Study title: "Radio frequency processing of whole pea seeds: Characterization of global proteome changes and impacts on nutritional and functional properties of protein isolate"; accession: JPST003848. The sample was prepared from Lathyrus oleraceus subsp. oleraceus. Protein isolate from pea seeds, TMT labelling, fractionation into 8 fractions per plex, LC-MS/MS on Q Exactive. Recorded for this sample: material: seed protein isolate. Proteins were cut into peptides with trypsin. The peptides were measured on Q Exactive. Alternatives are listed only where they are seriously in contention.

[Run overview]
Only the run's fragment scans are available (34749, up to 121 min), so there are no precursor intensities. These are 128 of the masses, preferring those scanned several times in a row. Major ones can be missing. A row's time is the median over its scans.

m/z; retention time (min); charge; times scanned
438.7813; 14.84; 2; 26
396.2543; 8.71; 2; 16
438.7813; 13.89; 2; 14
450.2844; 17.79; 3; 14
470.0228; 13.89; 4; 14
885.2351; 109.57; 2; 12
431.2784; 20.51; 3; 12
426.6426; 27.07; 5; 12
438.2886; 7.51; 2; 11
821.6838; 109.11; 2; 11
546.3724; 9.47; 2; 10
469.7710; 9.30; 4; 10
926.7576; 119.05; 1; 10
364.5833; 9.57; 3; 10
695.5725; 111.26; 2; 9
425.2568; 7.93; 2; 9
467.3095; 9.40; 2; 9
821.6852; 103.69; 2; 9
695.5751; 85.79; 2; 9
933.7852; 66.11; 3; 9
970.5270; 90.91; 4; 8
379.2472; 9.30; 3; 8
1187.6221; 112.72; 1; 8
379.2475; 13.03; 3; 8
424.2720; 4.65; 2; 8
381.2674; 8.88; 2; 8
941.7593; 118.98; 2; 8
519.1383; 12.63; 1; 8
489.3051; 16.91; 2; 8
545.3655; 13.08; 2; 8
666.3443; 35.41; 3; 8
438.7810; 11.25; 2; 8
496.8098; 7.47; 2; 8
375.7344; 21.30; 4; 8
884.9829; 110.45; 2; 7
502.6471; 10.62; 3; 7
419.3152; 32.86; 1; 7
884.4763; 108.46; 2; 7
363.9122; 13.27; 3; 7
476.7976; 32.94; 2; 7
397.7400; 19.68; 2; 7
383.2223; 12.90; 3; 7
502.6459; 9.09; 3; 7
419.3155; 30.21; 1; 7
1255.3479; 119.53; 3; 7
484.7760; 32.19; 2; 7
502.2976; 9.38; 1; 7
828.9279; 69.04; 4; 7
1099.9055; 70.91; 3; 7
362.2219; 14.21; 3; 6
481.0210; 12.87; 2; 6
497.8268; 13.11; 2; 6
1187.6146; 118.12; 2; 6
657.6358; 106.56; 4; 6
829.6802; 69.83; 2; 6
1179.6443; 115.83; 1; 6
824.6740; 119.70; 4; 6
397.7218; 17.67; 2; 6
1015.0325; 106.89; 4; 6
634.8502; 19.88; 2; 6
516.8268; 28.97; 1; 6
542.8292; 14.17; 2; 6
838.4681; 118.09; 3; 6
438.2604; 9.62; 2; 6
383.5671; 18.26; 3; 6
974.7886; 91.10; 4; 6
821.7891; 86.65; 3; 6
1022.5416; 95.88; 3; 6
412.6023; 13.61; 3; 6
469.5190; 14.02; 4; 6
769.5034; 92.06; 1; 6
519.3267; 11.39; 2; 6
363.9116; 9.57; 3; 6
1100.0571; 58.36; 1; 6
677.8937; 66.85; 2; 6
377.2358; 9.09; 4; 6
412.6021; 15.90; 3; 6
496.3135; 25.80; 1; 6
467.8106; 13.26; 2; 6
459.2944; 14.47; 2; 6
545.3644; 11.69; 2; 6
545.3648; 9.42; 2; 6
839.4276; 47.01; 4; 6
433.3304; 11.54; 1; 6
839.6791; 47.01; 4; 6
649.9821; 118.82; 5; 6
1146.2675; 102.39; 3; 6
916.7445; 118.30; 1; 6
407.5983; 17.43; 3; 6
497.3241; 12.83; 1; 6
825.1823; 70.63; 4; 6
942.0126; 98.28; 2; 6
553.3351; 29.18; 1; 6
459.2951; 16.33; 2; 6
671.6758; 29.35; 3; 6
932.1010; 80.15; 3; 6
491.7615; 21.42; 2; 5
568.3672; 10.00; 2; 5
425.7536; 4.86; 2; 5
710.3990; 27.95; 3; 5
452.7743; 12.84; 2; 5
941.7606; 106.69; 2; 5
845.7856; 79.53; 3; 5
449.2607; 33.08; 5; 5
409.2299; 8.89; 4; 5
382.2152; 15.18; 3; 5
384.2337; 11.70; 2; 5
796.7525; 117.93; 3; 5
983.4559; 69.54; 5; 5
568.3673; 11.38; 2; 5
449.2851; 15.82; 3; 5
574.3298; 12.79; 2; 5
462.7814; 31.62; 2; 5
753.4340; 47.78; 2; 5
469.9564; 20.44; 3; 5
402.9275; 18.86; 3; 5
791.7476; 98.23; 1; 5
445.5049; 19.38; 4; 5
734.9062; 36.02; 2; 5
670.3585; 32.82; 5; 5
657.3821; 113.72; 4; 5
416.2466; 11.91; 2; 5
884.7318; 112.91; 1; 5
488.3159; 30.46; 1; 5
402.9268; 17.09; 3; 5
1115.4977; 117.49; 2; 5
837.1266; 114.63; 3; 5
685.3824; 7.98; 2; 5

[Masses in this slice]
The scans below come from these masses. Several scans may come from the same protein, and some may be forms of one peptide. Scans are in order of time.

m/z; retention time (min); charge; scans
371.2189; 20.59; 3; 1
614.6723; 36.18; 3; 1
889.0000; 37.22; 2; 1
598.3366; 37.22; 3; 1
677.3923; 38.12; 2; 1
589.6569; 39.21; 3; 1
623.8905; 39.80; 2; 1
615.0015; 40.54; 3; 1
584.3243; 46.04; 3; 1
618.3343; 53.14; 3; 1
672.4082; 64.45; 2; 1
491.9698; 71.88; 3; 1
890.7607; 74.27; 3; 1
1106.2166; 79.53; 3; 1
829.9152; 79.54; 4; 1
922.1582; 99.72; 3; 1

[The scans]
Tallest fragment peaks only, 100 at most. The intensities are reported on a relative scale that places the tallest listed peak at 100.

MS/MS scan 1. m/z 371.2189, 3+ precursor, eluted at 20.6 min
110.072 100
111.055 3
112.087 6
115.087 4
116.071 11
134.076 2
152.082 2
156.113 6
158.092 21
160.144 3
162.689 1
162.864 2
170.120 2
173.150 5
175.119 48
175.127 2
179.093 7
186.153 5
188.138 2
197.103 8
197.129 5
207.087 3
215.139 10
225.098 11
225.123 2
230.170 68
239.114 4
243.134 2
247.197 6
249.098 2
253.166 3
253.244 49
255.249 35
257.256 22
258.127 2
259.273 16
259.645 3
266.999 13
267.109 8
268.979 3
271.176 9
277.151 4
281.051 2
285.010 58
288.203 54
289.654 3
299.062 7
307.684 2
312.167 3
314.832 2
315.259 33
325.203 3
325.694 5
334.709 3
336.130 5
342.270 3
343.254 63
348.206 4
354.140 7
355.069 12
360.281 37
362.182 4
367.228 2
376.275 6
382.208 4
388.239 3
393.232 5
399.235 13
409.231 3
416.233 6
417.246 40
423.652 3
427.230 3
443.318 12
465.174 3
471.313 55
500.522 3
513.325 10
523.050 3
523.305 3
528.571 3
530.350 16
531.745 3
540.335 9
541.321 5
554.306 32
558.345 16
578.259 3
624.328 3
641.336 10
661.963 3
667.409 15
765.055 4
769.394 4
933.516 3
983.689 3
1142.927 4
Sequences that fit:
#1 (tmt)-LQSHELR (almost certain, 99%)
Peak assignments: 110.072 -> Imm-H, 112.087 -> Imm-R-NH3, 158.092 -> y1-NH3, 175.119 -> y1, 197.103 -> internal SH-CO, 207.087 -> internal SH-H2O, 215.139 -> internal EL-CO, 225.098 -> internal SH, 225.123 -> internal EL-H2O, 230.170 -> cleaved tag, 239.114 -> internal HE-CO, 243.134 -> internal EL, 249.098 -> internal HE-H2O, 267.109 -> internal HE, 271.176 -> y2-NH3, 288.203 -> y2, 312.167 -> y5-H2O++, 315.259 -> a1, 336.130 -> internal SHE-H2O, 343.254 -> b1, 348.206 -> b4++, 354.140 -> internal SHE, 399.235 -> y3-H2O, 417.246 -> y3, 443.318 -> a2, 471.313 -> b2, 530.350 -> a3, 540.335 -> b3-H2O, 541.321 -> b3-NH3, 554.306 -> y4, 558.345 -> b3, 641.336 -> y5, 769.394 -> y6

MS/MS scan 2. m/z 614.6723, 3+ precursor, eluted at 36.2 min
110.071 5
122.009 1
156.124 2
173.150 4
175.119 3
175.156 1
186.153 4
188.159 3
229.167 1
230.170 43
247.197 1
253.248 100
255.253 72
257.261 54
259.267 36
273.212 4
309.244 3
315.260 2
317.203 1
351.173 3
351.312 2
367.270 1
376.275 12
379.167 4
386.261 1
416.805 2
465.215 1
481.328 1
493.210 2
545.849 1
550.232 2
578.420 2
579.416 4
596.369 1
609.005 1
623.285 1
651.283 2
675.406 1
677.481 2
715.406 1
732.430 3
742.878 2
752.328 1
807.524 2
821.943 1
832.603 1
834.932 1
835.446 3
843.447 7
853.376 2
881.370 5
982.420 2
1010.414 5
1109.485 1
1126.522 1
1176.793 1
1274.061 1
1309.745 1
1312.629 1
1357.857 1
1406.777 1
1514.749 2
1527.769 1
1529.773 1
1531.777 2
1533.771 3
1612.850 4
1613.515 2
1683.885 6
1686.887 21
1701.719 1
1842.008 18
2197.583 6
Sequences that fit:
#1 [+229.1629]-C[+45.9877]NGTTEEVK[+229.1629]K[+229.1629] (highly likely, 90%)
Peak assignments: 230.170 -> cleaved tag, 351.173 -> a1, 367.270 -> y2++, 376.275 -> y1, 379.167 -> b1, 416.805 -> y3++, 465.215 -> a2, 481.328 -> y4++, 493.210 -> b2, 545.849 -> y5++, 550.232 -> b3, 596.369 -> y6++, 609.005 -> p-NH3+++, 623.285 -> a4, 651.283 -> b4, 675.406 -> y8++, 732.430 -> y9++, 752.328 -> b5, 832.603 -> y3, 853.376 -> a6, 881.370 -> b6, 982.420 -> a7, 1010.414 -> b7, 1109.485 -> b8, 1842.008 -> p

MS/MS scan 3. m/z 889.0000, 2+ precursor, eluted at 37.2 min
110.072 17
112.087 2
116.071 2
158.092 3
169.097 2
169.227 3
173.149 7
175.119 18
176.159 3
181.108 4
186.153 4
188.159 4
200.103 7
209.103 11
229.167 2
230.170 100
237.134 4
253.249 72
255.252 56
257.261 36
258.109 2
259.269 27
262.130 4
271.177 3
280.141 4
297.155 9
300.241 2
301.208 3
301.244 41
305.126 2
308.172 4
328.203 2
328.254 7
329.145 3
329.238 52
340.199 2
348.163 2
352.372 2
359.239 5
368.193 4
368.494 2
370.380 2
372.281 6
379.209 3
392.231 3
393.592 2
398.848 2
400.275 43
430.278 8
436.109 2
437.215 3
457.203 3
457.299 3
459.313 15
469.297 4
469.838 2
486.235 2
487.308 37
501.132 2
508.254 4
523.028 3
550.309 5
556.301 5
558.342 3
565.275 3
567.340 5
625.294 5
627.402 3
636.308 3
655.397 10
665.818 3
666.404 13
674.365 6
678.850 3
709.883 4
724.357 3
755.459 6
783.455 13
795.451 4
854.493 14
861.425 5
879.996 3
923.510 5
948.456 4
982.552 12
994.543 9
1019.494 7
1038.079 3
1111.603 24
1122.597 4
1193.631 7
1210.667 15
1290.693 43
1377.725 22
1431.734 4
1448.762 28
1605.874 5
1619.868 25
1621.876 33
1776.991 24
Sequences that fit:
#1 (tmt)-VASPAQAQEVHAALR (almost certain, 99%)
Peak assignments: 110.072 -> Imm-H, 112.087 -> Imm-R-NH3, 158.092 -> y1-NH3, 169.097 -> internal PA, 175.119 -> y1, 181.108 -> internal HA-CO, 200.103 -> internal AQ, 209.103 -> internal HA, 230.170 -> cleaved tag, 237.134 -> internal VH, 258.109 -> internal QE, 271.177 -> y2-NH3, 280.141 -> internal HAA, 297.155 -> internal PAQ, 301.244 -> a1, 308.172 -> internal VHA, 329.145 -> internal AQE, 329.238 -> b1, 359.239 -> y3, 368.193 -> internal PAQA, 372.281 -> a2, 379.209 -> internal VHAA, 400.275 -> b2, 430.278 -> y4, 437.215 -> internal EVHA, 457.203 -> internal QAQE, 459.313 -> a3, 469.297 -> b3-H2O, 487.308 -> b3, 550.309 -> y5-NH3, 567.340 -> y5, 625.294 -> internal PAQAQE, 627.402 -> a5, 655.397 -> b5, 666.404 -> y6, 674.365 -> b11++, 709.883 -> b12++, 755.459 -> a6, 783.455 -> b6, 795.451 -> y7, 854.493 -> b7, 879.996 -> p-H2O++, 923.510 -> y8, 982.552 -> b8, 994.543 -> y9, 1111.603 -> b9, 1122.597 -> y10, 1193.631 -> y11, 1210.667 -> b10, 1290.693 -> y12, 1377.725 -> y13, 1431.734 -> y14-NH3, 1448.762 -> y14, 1776.991 -> p

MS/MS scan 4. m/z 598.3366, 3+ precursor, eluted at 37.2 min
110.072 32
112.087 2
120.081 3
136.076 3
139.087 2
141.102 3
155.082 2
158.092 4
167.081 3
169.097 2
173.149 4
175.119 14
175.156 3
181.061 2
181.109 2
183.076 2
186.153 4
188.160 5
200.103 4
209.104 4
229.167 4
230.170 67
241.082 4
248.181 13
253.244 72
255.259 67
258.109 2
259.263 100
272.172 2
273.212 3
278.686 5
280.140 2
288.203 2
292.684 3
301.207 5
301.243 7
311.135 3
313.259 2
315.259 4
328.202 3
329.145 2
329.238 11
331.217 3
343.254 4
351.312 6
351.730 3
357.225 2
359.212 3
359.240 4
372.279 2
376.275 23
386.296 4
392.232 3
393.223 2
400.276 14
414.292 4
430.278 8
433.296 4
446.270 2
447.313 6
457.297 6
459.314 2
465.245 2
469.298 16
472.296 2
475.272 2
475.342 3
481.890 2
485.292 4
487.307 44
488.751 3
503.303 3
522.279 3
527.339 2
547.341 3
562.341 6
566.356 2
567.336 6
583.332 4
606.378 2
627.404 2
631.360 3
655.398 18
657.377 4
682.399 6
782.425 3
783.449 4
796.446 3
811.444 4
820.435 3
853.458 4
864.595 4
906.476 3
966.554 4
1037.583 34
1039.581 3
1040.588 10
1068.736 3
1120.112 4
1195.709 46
Relative to scan 3, the neutral mass is about 16.00 Da heavier. Recurring here: that scan's b1, b2, b3, b5, b6, y1, y3 and y4. Shifted by that mass: scan 3's y5 to 583.332, y6 to 682.399, y7 to 811.444.
Sequences that fit:
#1 (tmt)-VASPAQAQEVH(ox)AALR (more likely than not, 70%)
#2 anything else (less likely, 30%)
Peak assignments: 110.072 -> Imm-H, 112.087 -> Imm-R-NH3, 158.092 -> y1-NH3, 175.119 -> y1, 230.170 -> cleaved tag, 288.203 -> y2, 301.243 -> a1, 311.135 -> internal AQE-H2O, 329.145 -> internal AQE, 329.238 -> b1, 359.240 -> y3, 372.279 -> a2, 400.276 -> b2, 430.278 -> y4, 459.314 -> a3, 465.245 -> y13+++, 469.298 -> b3-H2O, 487.307 -> b3, 566.356 -> b4-H2O, 583.332 -> y5, 627.404 -> a5, 655.398 -> b5, 682.399 -> y6, 783.449 -> b6, 811.444 -> y7

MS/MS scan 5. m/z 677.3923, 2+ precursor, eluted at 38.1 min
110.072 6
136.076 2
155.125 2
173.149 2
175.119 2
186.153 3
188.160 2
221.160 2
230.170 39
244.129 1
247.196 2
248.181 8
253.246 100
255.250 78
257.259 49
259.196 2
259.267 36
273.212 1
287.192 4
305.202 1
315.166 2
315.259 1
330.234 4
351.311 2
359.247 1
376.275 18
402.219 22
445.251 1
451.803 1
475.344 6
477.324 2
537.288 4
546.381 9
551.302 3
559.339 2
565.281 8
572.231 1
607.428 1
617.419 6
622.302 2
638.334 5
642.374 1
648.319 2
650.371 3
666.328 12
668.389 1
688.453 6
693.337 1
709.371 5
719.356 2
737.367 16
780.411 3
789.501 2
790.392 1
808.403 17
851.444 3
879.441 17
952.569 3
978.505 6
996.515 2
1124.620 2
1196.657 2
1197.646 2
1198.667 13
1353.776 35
Sequences that fit:
#1 (tmt)-GDYTAAAVK(tmt) (almost certain, 99%)
Peak assignments: 136.076 -> Imm-Y, 230.170 -> cleaved tag, 244.129 -> internal TAA, 259.196 -> a1, 287.192 -> b1, 315.166 -> internal TAAA, 359.247 -> y1-NH3, 376.275 -> y1, 402.219 -> b2, 475.344 -> y2, 537.288 -> a3, 546.381 -> y3, 565.281 -> b3, 617.419 -> y4, 638.334 -> a4, 648.319 -> b4-H2O, 666.328 -> b4, 668.389 -> p-H2O++, 688.453 -> y5, 709.371 -> a5, 719.356 -> b5-H2O, 737.367 -> b5, 780.411 -> a6, 789.501 -> y6, 790.392 -> b6-H2O, 808.403 -> b6, 851.444 -> a7, 879.441 -> b7, 952.569 -> y7, 978.505 -> b8, 1353.776 -> p

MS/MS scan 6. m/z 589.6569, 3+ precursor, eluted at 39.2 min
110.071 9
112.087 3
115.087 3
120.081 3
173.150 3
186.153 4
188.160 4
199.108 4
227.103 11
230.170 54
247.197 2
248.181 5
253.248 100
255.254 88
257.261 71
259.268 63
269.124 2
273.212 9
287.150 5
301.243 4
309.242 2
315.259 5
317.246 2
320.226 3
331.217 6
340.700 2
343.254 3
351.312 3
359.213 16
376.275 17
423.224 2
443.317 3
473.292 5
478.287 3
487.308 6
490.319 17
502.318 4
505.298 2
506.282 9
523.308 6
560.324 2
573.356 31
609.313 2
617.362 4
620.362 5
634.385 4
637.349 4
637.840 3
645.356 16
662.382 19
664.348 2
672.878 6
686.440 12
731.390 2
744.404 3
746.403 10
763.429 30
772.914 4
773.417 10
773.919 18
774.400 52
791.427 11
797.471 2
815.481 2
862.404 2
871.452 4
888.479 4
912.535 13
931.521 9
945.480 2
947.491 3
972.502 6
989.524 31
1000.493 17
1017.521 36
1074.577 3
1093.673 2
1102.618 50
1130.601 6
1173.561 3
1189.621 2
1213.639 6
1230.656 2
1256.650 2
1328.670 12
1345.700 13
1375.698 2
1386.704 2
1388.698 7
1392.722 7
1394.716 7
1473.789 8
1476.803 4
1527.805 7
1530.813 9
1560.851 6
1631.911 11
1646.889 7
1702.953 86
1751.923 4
Sequences that fit:
#1 (tmt)-EFREPEIM(ox)NK(tmt) (almost certain, 99%)
Peak assignments: 112.087 -> Imm-R-NH3, 120.081 -> Imm-F, 230.170 -> cleaved tag, 331.217 -> a1, 359.213 -> b1, 376.275 -> y1, 473.292 -> y2-NH3, 478.287 -> a2, 490.319 -> y2, 506.282 -> b2, 573.356 -> y3-CH4SO, 634.385 -> a3, 637.349 -> y3, 645.356 -> b3-NH3, 662.382 -> b3, 686.440 -> y4-CH4SO, 763.429 -> a4, 773.417 -> b4-H2O, 774.400 -> b4-NH3, 791.427 -> b4, 815.481 -> y5-CH4SO, 871.452 -> b5-NH3, 888.479 -> b5, 912.535 -> y6-CH4SO, 989.524 -> a6, 1000.493 -> b6-NH3, 1017.521 -> b6, 1130.601 -> b7, 1213.639 -> b8-CH4SO

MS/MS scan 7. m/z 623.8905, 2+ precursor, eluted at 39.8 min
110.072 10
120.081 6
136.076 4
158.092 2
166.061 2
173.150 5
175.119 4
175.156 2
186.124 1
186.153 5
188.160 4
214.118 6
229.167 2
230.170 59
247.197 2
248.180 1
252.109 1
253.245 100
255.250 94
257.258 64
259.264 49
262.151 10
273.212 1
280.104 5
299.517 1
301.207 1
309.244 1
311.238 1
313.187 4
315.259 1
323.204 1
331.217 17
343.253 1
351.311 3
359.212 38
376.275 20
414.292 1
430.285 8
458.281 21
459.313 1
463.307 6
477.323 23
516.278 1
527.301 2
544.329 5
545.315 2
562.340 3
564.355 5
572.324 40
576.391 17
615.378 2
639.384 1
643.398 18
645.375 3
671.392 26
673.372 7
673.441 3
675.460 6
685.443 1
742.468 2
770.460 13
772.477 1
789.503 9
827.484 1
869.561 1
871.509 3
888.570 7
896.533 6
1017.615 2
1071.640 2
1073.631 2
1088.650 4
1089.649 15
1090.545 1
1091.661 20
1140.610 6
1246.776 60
Sequences that fit:
#1 (tmt)-EVNVVTK(tmt) (almost certain, 99%)
Peak assignments: 230.170 -> cleaved tag, 313.187 -> internal VNV, 331.217 -> a1, 359.212 -> b1, 376.275 -> y1, 430.285 -> a2, 458.281 -> b2, 459.313 -> y2-H2O, 477.323 -> y2, 544.329 -> a3, 572.324 -> b3, 576.391 -> y3, 615.378 -> p-NH3++, 643.398 -> a4, 671.392 -> b4, 675.460 -> y4, 742.468 -> a5, 770.460 -> b5, 772.477 -> y5-NH3, 789.503 -> y5, 871.509 -> b6, 888.570 -> y6, 1246.776 -> p

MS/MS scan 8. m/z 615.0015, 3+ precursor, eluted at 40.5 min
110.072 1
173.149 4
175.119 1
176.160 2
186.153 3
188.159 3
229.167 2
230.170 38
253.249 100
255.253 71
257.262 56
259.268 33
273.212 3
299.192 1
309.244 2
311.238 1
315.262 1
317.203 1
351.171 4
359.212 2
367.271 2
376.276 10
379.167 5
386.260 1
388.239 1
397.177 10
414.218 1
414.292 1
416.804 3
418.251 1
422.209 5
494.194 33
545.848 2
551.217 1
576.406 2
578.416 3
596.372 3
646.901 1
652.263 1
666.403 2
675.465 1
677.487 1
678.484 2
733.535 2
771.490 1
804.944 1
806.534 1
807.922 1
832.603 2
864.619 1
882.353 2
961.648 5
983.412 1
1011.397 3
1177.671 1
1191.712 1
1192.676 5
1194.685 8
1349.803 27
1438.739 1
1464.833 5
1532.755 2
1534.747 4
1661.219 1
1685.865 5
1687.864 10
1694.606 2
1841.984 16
Compared with scan 2, this peptide measures about 0.99 Da heavier. Recurring here: scan 2's b1, y1, y2++, y3, y3++, y5++ and y6++. Moved by the same mass: scan 2's b2 to 494.194, b3 to 551.217, b4 to 652.263, b6 to 882.353, b7 to 1011.397.
Sequences that fit:
#1 [+229.1629]-C[+45.9877]N[+0.9840]GTTEEVK[+229.1629]K[+229.1629] (highly likely, 90%)
Peak assignments: 230.170 -> cleaved tag, 351.171 -> a1, 367.271 -> y2++, 376.276 -> y1, 379.167 -> b1, 416.804 -> y3++, 494.194 -> b2, 545.848 -> y5++, 551.217 -> b3, 596.372 -> y6++, 646.901 -> y7++, 652.263 -> b4, 666.403 -> y8-H2O++, 733.535 -> y2, 832.603 -> y3, 882.353 -> b6, 961.648 -> y4, 1011.397 -> b7, 1349.803 -> y8, 1464.833 -> y9

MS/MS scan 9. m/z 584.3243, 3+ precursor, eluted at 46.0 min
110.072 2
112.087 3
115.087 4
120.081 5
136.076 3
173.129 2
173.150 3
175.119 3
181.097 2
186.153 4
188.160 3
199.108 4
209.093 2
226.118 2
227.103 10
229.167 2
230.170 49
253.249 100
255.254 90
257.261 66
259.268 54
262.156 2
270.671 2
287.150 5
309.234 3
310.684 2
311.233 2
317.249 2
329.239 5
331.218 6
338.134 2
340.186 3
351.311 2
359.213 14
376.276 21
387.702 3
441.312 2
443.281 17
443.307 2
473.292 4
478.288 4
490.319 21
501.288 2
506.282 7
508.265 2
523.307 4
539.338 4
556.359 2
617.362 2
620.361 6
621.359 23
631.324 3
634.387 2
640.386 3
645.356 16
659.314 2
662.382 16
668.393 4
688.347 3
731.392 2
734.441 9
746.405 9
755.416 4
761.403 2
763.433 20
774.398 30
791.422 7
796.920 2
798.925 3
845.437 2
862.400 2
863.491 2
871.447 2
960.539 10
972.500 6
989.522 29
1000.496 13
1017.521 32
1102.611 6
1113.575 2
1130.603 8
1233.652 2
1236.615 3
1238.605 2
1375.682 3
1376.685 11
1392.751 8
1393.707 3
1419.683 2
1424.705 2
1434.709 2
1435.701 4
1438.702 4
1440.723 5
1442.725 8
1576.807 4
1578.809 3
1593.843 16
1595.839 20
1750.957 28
Relative to scan 6, this peptide measures about 16.00 Da lighter. Recurring here: scan 6's b1, b2, b3, b4, b6, b7, y1 and y2. Moved by the same mass: scan 6's y3 to 621.359.
Sequences that fit:
#1 (tmt)-EFREPEIMNK(tmt) (almost certain, 99%)
Peak assignments: 112.087 -> Imm-R-NH3, 120.081 -> Imm-F, 230.170 -> cleaved tag, 331.218 -> a1, 340.186 -> internal PEI, 359.213 -> b1, 376.276 -> y1, 387.702 -> b4-NH3++, 473.292 -> y2-NH3, 478.288 -> a2, 490.319 -> y2, 506.282 -> b2, 621.359 -> y3, 631.324 -> b8++, 634.387 -> a3, 645.356 -> b3-NH3, 662.382 -> b3, 688.347 -> b9++, 734.441 -> y4, 763.433 -> a4, 774.398 -> b4-NH3, 791.422 -> b4, 863.491 -> y5, 871.447 -> b5-NH3, 960.539 -> y6, 989.522 -> a6, 1000.496 -> b6-NH3, 1017.521 -> b6, 1102.611 -> a7, 1113.575 -> b7-NH3, 1130.603 -> b7, 1375.682 -> b9, 1392.751 -> y9, 1750.957 -> p

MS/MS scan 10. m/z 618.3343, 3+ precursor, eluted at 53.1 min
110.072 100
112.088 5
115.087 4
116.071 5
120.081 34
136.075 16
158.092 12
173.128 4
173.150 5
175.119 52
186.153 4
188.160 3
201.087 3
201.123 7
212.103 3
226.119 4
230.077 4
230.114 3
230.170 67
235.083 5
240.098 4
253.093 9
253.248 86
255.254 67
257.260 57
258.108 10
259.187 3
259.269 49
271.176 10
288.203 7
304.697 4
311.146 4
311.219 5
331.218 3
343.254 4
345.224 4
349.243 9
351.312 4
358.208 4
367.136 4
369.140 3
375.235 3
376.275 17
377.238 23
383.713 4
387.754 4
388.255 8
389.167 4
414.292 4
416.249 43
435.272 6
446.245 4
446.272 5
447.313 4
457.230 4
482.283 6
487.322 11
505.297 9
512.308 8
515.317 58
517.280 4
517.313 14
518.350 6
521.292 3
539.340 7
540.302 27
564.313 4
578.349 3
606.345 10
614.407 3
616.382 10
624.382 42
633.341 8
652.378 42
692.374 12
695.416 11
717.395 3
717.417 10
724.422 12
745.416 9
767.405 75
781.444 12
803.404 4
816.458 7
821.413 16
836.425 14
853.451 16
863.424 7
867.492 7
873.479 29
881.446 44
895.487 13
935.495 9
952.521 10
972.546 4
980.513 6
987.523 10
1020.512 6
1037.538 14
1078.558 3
Sequences that fit:
#1 (tmt)-WVHDNVGAEVAASLR (almost certain, 99%)
Peak assignments: 110.072 -> Imm-H, 112.088 -> Imm-R-NH3, 158.092 -> y1-NH3, 173.128 -> internal SL-CO, 175.119 -> y1, 201.087 -> internal AE, 201.123 -> internal SL, 212.103 -> internal AAS-H2O, 230.077 -> internal DN, 230.114 -> internal AAS, 230.170 -> cleaved tag, 240.098 -> internal GAE-H2O, 253.093 -> internal HD, 258.108 -> internal GAE, 271.176 -> y2-NH3, 288.203 -> y2, 358.208 -> y3-NH3, 367.136 -> internal HDN, 375.235 -> y3, 388.255 -> a1, 416.249 -> b1, 446.272 -> y4, 487.322 -> a2, 515.317 -> b2, 517.313 -> y5, 616.382 -> y6, 624.382 -> a3, 652.378 -> b3, 745.416 -> y7, 767.405 -> b4, 816.458 -> y8, 853.451 -> a5, 873.479 -> y9, 881.446 -> b5, 952.521 -> a6, 972.546 -> y10, 980.513 -> b6, 1020.512 -> b7-NH3, 1037.538 -> b7
Looks chimeric with: (tmt)-FYLAGNHEQEFLR, charge 3, m/z 618.32; its peaks: 435.272 -> y3, 540.302 -> b2, 564.313 -> y4, 692.374 -> y5, 724.422 -> b4, 781.444 -> b5, 821.413 -> y6, 895.487 -> b6

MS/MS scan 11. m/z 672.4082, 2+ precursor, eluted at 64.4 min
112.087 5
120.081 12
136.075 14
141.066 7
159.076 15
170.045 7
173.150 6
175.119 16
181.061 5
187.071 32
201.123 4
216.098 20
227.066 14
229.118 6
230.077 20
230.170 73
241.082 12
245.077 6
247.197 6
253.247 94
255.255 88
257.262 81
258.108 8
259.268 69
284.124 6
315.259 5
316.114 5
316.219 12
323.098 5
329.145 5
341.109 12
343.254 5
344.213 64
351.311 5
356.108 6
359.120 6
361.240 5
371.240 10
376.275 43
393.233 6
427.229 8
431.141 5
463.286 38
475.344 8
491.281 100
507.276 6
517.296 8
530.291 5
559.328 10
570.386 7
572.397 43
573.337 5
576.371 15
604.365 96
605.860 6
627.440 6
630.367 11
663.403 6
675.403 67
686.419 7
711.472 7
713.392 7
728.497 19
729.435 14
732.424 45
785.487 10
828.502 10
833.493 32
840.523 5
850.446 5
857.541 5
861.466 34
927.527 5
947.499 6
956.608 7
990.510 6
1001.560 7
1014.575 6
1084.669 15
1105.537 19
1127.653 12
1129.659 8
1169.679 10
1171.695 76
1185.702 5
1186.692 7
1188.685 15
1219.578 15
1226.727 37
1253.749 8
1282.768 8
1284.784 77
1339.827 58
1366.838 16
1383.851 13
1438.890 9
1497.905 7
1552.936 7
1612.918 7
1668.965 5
Sequences that fit:
#1 (tmt)-ITDAVVLIDR (highly likely, 90%)
Peak assignments: 112.087 -> Imm-R-NH3, 175.119 -> y1, 230.170 -> cleaved tag, 315.259 -> a1, 343.254 -> b1, 559.328 -> b3, 630.367 -> b4, 663.403 -> p-H2O++, 729.435 -> b5, 785.487 -> y7, 828.502 -> b6, 1001.560 -> y9

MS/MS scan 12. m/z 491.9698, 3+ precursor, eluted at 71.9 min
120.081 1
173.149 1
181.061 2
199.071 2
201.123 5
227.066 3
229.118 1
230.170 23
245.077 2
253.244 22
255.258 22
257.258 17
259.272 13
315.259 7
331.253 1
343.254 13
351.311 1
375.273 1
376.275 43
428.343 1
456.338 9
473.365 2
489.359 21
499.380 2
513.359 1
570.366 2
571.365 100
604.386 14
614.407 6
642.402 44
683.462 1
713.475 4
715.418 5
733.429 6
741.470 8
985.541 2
Sequences that fit:
#1 (tmt)-LLDAVEDLK(tmt) (almost certain, 99%)
Peak assignments: 201.123 -> internal LD-CO, 227.066 -> internal ED-H2O, 229.118 -> internal LD, 230.170 -> cleaved tag, 245.077 -> internal ED, 315.259 -> a1, 343.254 -> b1, 376.275 -> y1, 428.343 -> a2, 456.338 -> b2, 489.359 -> y2, 571.365 -> b3, 604.386 -> y3, 614.407 -> a4, 642.402 -> b4, 713.475 -> a5, 715.418 -> y4-H2O, 733.429 -> y4, 741.470 -> b5, 985.541 -> b7

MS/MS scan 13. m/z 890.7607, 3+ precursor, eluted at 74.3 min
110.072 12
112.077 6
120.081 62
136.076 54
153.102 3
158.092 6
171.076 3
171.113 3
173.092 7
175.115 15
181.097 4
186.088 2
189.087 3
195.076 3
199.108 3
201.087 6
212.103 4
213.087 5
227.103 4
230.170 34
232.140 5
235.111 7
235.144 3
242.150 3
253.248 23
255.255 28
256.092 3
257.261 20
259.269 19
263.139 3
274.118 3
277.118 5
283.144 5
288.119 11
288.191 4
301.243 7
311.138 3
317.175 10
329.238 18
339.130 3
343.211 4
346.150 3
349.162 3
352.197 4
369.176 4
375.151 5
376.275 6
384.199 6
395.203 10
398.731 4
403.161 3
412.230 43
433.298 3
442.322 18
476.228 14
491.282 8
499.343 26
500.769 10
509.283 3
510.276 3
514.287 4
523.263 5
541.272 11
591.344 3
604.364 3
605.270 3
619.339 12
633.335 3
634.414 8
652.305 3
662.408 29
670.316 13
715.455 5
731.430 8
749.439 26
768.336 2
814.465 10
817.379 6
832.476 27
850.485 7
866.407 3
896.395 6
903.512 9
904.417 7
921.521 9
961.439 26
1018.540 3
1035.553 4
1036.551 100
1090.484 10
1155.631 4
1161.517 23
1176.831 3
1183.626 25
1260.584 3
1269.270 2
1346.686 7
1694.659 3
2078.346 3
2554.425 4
Sequences that fit:
#1 (tmt)-VLGYSTADFYVAEGSFEEPM(ox)GR (almost certain, 98%)
Peak assignments: 120.081 -> Imm-F, 136.076 -> Imm-Y, 158.092 -> y1-NH3, 171.076 -> internal ST-H2O, 171.113 -> internal LG, 173.092 -> internal TA, 189.087 -> internal ST, 199.108 -> internal EP-CO, 201.087 -> internal AE, 227.103 -> internal EP, 230.170 -> cleaved tag, 232.140 -> y2, 235.144 -> internal YV-CO, 263.139 -> internal YV, 277.118 -> internal FE, 283.144 -> internal FY-CO, 288.119 -> internal TAD, 301.243 -> a1, 311.138 -> internal FY, 329.238 -> b1, 375.151 -> internal STAD, 412.230 -> y4-CH4SO, 442.322 -> b2, 476.228 -> y4, 499.343 -> b3, 541.272 -> y5-CH4SO, 605.270 -> y5, 634.414 -> a4, 662.408 -> b4, 670.316 -> y6-CH4SO, 731.430 -> b5-H2O, 749.439 -> b5, 817.379 -> y7-CH4SO, 832.476 -> b6-H2O, 850.485 -> b6, 903.512 -> b7-H2O, 904.417 -> y8-CH4SO, 921.521 -> b7, 961.439 -> y9-CH4SO, 1018.540 -> b8-H2O, 1036.551 -> b8, 1090.484 -> y10-CH4SO, 1155.631 -> a9, 1161.517 -> y11-CH4SO, 1183.626 -> b9, 1260.584 -> y12-CH4SO, 1346.686 -> b10

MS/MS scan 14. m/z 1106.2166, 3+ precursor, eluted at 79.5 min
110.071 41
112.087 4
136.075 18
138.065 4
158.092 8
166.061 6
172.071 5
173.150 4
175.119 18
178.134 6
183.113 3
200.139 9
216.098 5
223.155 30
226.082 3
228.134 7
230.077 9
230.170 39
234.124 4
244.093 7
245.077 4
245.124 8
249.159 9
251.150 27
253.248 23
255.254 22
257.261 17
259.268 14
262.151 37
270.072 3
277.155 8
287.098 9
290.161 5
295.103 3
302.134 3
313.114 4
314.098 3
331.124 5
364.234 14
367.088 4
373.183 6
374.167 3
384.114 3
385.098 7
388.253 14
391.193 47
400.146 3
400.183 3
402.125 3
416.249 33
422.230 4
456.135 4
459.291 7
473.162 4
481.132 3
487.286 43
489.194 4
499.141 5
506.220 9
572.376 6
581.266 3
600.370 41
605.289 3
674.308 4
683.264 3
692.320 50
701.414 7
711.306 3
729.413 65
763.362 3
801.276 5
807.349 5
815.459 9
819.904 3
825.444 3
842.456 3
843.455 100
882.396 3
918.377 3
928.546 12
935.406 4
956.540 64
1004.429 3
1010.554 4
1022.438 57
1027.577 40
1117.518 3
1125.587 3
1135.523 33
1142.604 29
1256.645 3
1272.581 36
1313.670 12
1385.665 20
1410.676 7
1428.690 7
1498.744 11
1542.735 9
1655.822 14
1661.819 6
Sequences that fit:
#1 (tmt)-WALENLADNGDNIYIIHISQDSVDESR (almost certain, 99%)
Peak assignments: 110.071 -> Imm-H, 112.087 -> Imm-R-NH3, 136.075 -> Imm-Y, 158.092 -> y1-NH3, 172.071 -> internal NG, 175.119 -> y1, 200.139 -> internal NL-CO, 216.098 -> internal SQ, 223.155 -> internal IH-CO, 226.082 -> internal EN-H2O, 228.134 -> internal NL, 230.077 -> internal DN, 230.170 -> cleaved tag, 244.093 -> internal EN, 245.077 -> internal DE, 245.124 -> y2-NH3, 249.159 -> internal IY-CO, 251.150 -> internal IH, 262.151 -> y2, 277.155 -> internal IY, 287.098 -> internal DNG, 302.134 -> internal DSV, 313.114 -> internal SQD-H2O, 331.124 -> internal SQD, 364.234 -> internal IIH, 373.183 -> y3-H2O, 374.167 -> y3-NH3, 388.253 -> a1, 391.193 -> y3, 400.183 -> internal GDNI, 402.125 -> internal DNGD, 416.249 -> b1, 459.291 -> a2, 487.286 -> b2, 489.194 -> y4-NH3, 506.220 -> y4, 572.376 -> a3, 600.370 -> b3, 605.289 -> y5, 674.308 -> y6-H2O, 692.320 -> y6, 701.414 -> a4, 729.413 -> b4, 807.349 -> y7, 815.459 -> a5, 825.444 -> b5-H2O, 843.455 -> b5, 918.377 -> y8-NH3, 928.546 -> a6, 935.406 -> y8, 956.540 -> b6, 1004.429 -> y9-H2O, 1010.554 -> b7-NH3, 1022.438 -> y9, 1027.577 -> b7, 1117.518 -> y10-H2O, 1125.587 -> b8-NH3, 1135.523 -> y10, 1142.604 -> b8, 1256.645 -> b9, 1272.581 -> y11, 1313.670 -> b10, 1385.665 -> y12, 1410.676 -> b11-H2O, 1428.690 -> b11, 1498.744 -> y13, 1542.735 -> b12, 1655.822 -> b13, 1661.819 -> y14

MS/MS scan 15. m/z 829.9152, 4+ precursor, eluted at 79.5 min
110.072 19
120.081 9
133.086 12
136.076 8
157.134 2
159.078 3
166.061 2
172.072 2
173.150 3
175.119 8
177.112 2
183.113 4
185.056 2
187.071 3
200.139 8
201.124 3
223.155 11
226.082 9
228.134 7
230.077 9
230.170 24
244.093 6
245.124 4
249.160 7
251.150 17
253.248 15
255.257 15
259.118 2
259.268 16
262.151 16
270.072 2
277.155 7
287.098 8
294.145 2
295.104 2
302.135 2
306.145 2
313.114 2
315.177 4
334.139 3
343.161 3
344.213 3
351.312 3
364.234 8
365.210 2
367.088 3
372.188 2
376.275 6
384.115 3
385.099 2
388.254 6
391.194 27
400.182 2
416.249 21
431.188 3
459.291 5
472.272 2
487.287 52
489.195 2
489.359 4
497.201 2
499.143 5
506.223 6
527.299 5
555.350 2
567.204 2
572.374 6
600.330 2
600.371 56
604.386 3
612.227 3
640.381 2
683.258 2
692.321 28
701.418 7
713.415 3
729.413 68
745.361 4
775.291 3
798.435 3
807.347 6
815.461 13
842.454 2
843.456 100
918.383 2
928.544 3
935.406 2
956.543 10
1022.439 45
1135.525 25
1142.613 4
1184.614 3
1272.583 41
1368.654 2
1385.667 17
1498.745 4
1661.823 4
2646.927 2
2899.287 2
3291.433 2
The same neutral mass as scan 14, in a different charge state and at about the same time. Shared peaks include scan 14's y7, y8, y9, y10, y11, y12, y13 and y14.
Sequences that fit:
#1 (tmt)-WALENLADNGDNIYIIHISQDSVDESR (almost certain, 99%)
Peak assignments: 110.072 -> Imm-H, 136.076 -> Imm-Y, 159.078 -> internal AD-CO, 172.072 -> internal NG, 175.119 -> y1, 183.113 -> internal IS-H2O, 187.071 -> internal AD, 200.139 -> internal NL-CO, 201.124 -> internal IS, 223.155 -> internal IH-CO, 226.082 -> internal EN-H2O, 228.134 -> internal NL, 230.077 -> internal DN, 230.170 -> cleaved tag, 244.093 -> internal EN, 245.124 -> y2-NH3, 249.160 -> internal IY-CO, 251.150 -> internal IH, 262.151 -> y2, 277.155 -> internal IY, 287.098 -> internal DNG, 294.145 -> y5-H2O++, 302.135 -> internal DSV, 343.161 -> internal DNI, 364.234 -> internal IIH, 388.254 -> a1, 391.194 -> y3, 400.182 -> internal GDNI, 416.249 -> b1, 459.291 -> a2, 487.287 -> b2, 489.195 -> y4-NH3, 506.223 -> y4, 527.299 -> internal YIIH, 572.374 -> a3, 600.371 -> b3, 692.321 -> y6, 701.418 -> a4, 729.413 -> b4, 807.347 -> y7, 815.461 -> a5, 843.456 -> b5, 918.383 -> y8-NH3, 928.544 -> a6, 935.406 -> y8, 956.543 -> b6, 1022.439 -> y9, 1135.525 -> y10, 1142.613 -> b8, 1272.583 -> y11, 1385.667 -> y12, 1498.745 -> y13, 1661.823 -> y14

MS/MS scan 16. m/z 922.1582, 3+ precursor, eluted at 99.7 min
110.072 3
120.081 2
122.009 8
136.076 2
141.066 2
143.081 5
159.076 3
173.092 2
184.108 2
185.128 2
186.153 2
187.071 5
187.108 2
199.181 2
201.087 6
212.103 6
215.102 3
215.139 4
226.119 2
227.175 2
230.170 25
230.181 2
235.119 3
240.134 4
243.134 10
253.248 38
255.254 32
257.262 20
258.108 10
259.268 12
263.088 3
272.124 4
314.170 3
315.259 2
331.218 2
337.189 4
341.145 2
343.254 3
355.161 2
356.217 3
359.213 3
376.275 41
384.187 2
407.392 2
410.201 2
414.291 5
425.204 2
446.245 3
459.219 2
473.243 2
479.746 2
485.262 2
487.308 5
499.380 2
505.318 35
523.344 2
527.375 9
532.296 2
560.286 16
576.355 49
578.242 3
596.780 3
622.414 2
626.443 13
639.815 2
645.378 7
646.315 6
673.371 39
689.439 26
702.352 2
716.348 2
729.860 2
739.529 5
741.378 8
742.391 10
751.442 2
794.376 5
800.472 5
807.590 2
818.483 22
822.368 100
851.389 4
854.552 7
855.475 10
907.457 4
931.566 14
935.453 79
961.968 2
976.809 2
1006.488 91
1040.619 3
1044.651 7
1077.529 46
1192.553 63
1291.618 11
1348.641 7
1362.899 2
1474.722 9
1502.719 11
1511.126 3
Sequences that fit:
#1 [+229.1629]-ESNLC[+45.9877]LAADVGTAAELLEIAEK[+229.1629] (highly likely, 90%)
Peak assignments: 141.066 -> internal GT-H2O, 143.081 -> internal AA, 159.076 -> internal GT, 173.092 -> internal TA, 185.128 -> internal LA, 187.071 -> internal AD, 187.108 -> internal DV-CO, 199.181 -> internal LL-CO, 201.087 -> internal AE, 215.102 -> internal DV, 215.139 -> internal EL-CO, 227.175 -> internal LL, 230.170 -> cleaved tag, 243.134 -> internal EL, 258.108 -> internal AAD, 263.088 -> internal LC[+45.9877], 272.124 -> internal DVG, 314.170 -> internal AEL, 331.218 -> a1, 356.217 -> internal ELL, 359.213 -> b1, 376.275 -> y1, 446.245 -> b2, 485.262 -> internal ELLE, 487.308 -> y2-H2O, 505.318 -> y2, 532.296 -> a3, 560.286 -> b3, 576.355 -> y3, 645.378 -> a4, 673.371 -> b4, 689.439 -> y4, 794.376 -> a5, 800.472 -> y5-H2O, 818.483 -> y5, 822.368 -> b5, 907.457 -> a6, 931.566 -> y6, 935.453 -> b6, 1006.488 -> b7, 1044.651 -> y7, 1077.529 -> b8, 1192.553 -> b9, 1291.618 -> b10, 1348.641 -> b11, 1502.719 -> b13-H2O

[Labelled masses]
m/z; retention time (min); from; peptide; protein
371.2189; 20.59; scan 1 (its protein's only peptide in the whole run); (tmt)-LQSHELR; Uncharacterized protein (A0A9D4X273) (rests on one peptide)
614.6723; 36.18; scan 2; [+229.1629]-C[+45.9877]NGTTEEVK[+229.1629]K[+229.1629]; Triose-phosphate isomerase (A0A9D5ANH2)
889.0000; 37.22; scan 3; (tmt)-VASPAQAQEVHAALR; Triose-phosphate isomerase (A0A9D5ANH2)
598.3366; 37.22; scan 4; (tmt)-VASPAQAQEVH(ox)AALR (uncertain); Triose-phosphate isomerase (A0A9D5ANH2), if the peptide is right
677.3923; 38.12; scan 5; (tmt)-GDYTAAAVK(tmt); Uridine 5'-monophosphate synthase (A0A9D4WYE7)
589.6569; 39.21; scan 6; (tmt)-EFREPEIM(ox)NK(tmt); UspA domain-containing protein (A0A9D5A1D2)
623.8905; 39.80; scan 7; (tmt)-EVNVVTK(tmt); UspA domain-containing protein (A0A9D5A1D2)
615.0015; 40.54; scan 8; [+229.1629]-C[+45.9877]N[+0.9840]GTTEEVK[+229.1629]K[+229.1629]; Triose-phosphate isomerase (A0A9D5ANH2)
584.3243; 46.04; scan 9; (tmt)-EFREPEIMNK(tmt); UspA domain-containing protein (A0A9D5A1D2)
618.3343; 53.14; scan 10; (tmt)-WVHDNVGAEVAASLR; Triose-phosphate isomerase (A0A9D5ANH2)
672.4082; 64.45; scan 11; (tmt)-ITDAVVLIDR; Uridine 5'-monophosphate synthase (A0A9D4WYE7)
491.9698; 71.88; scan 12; (tmt)-LLDAVEDLK(tmt); UspA domain-containing protein (A0A9D5A1D2)
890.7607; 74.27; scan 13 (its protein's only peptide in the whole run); (tmt)-VLGYSTADFYVAEGSFEEPM(ox)GR; Purple acid phosphatase (A0A9D5AS75) (rests on one peptide)
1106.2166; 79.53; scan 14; (tmt)-WALENLADNGDNIYIIHISQDSVDESR; UspA domain-containing protein (A0A9D5A1D2)
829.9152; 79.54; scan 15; (tmt)-WALENLADNGDNIYIIHISQDSVDESR; UspA domain-containing protein (A0A9D5A1D2)
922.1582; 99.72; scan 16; [+229.1629]-ESNLC[+45.9877]LAADVGTAAELLEIAEK[+229.1629]; Uridine 5'-monophosphate synthase (A0A9D4WYE7)

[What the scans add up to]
- Scans 2, 3, 8 and 10: 3 peptides of Triose-phosphate isomerase (KIW84_057850, A0A9D5ANH2). These scans cover residues 13-22, 176-190 and 192-206 of its 252 residues. Scan 4 may belong here too.
- Scans 5, 11 and 16: 3 peptides of Uridine 5'-monophosphate synthase (KIW84_056101, A0A9D4WYE7). These scans cover residues 143-152, 245-266 and 374-382 of its 478 residues.
- Scans 6, 7, 9, 12, 14 and 15: 4 peptides of UspA domain-containing protein (KIW84_076603, A0A9D5A1D2). These scans cover residues 48-74, 90-99, 120-126 and 136-144 of its 187 residues.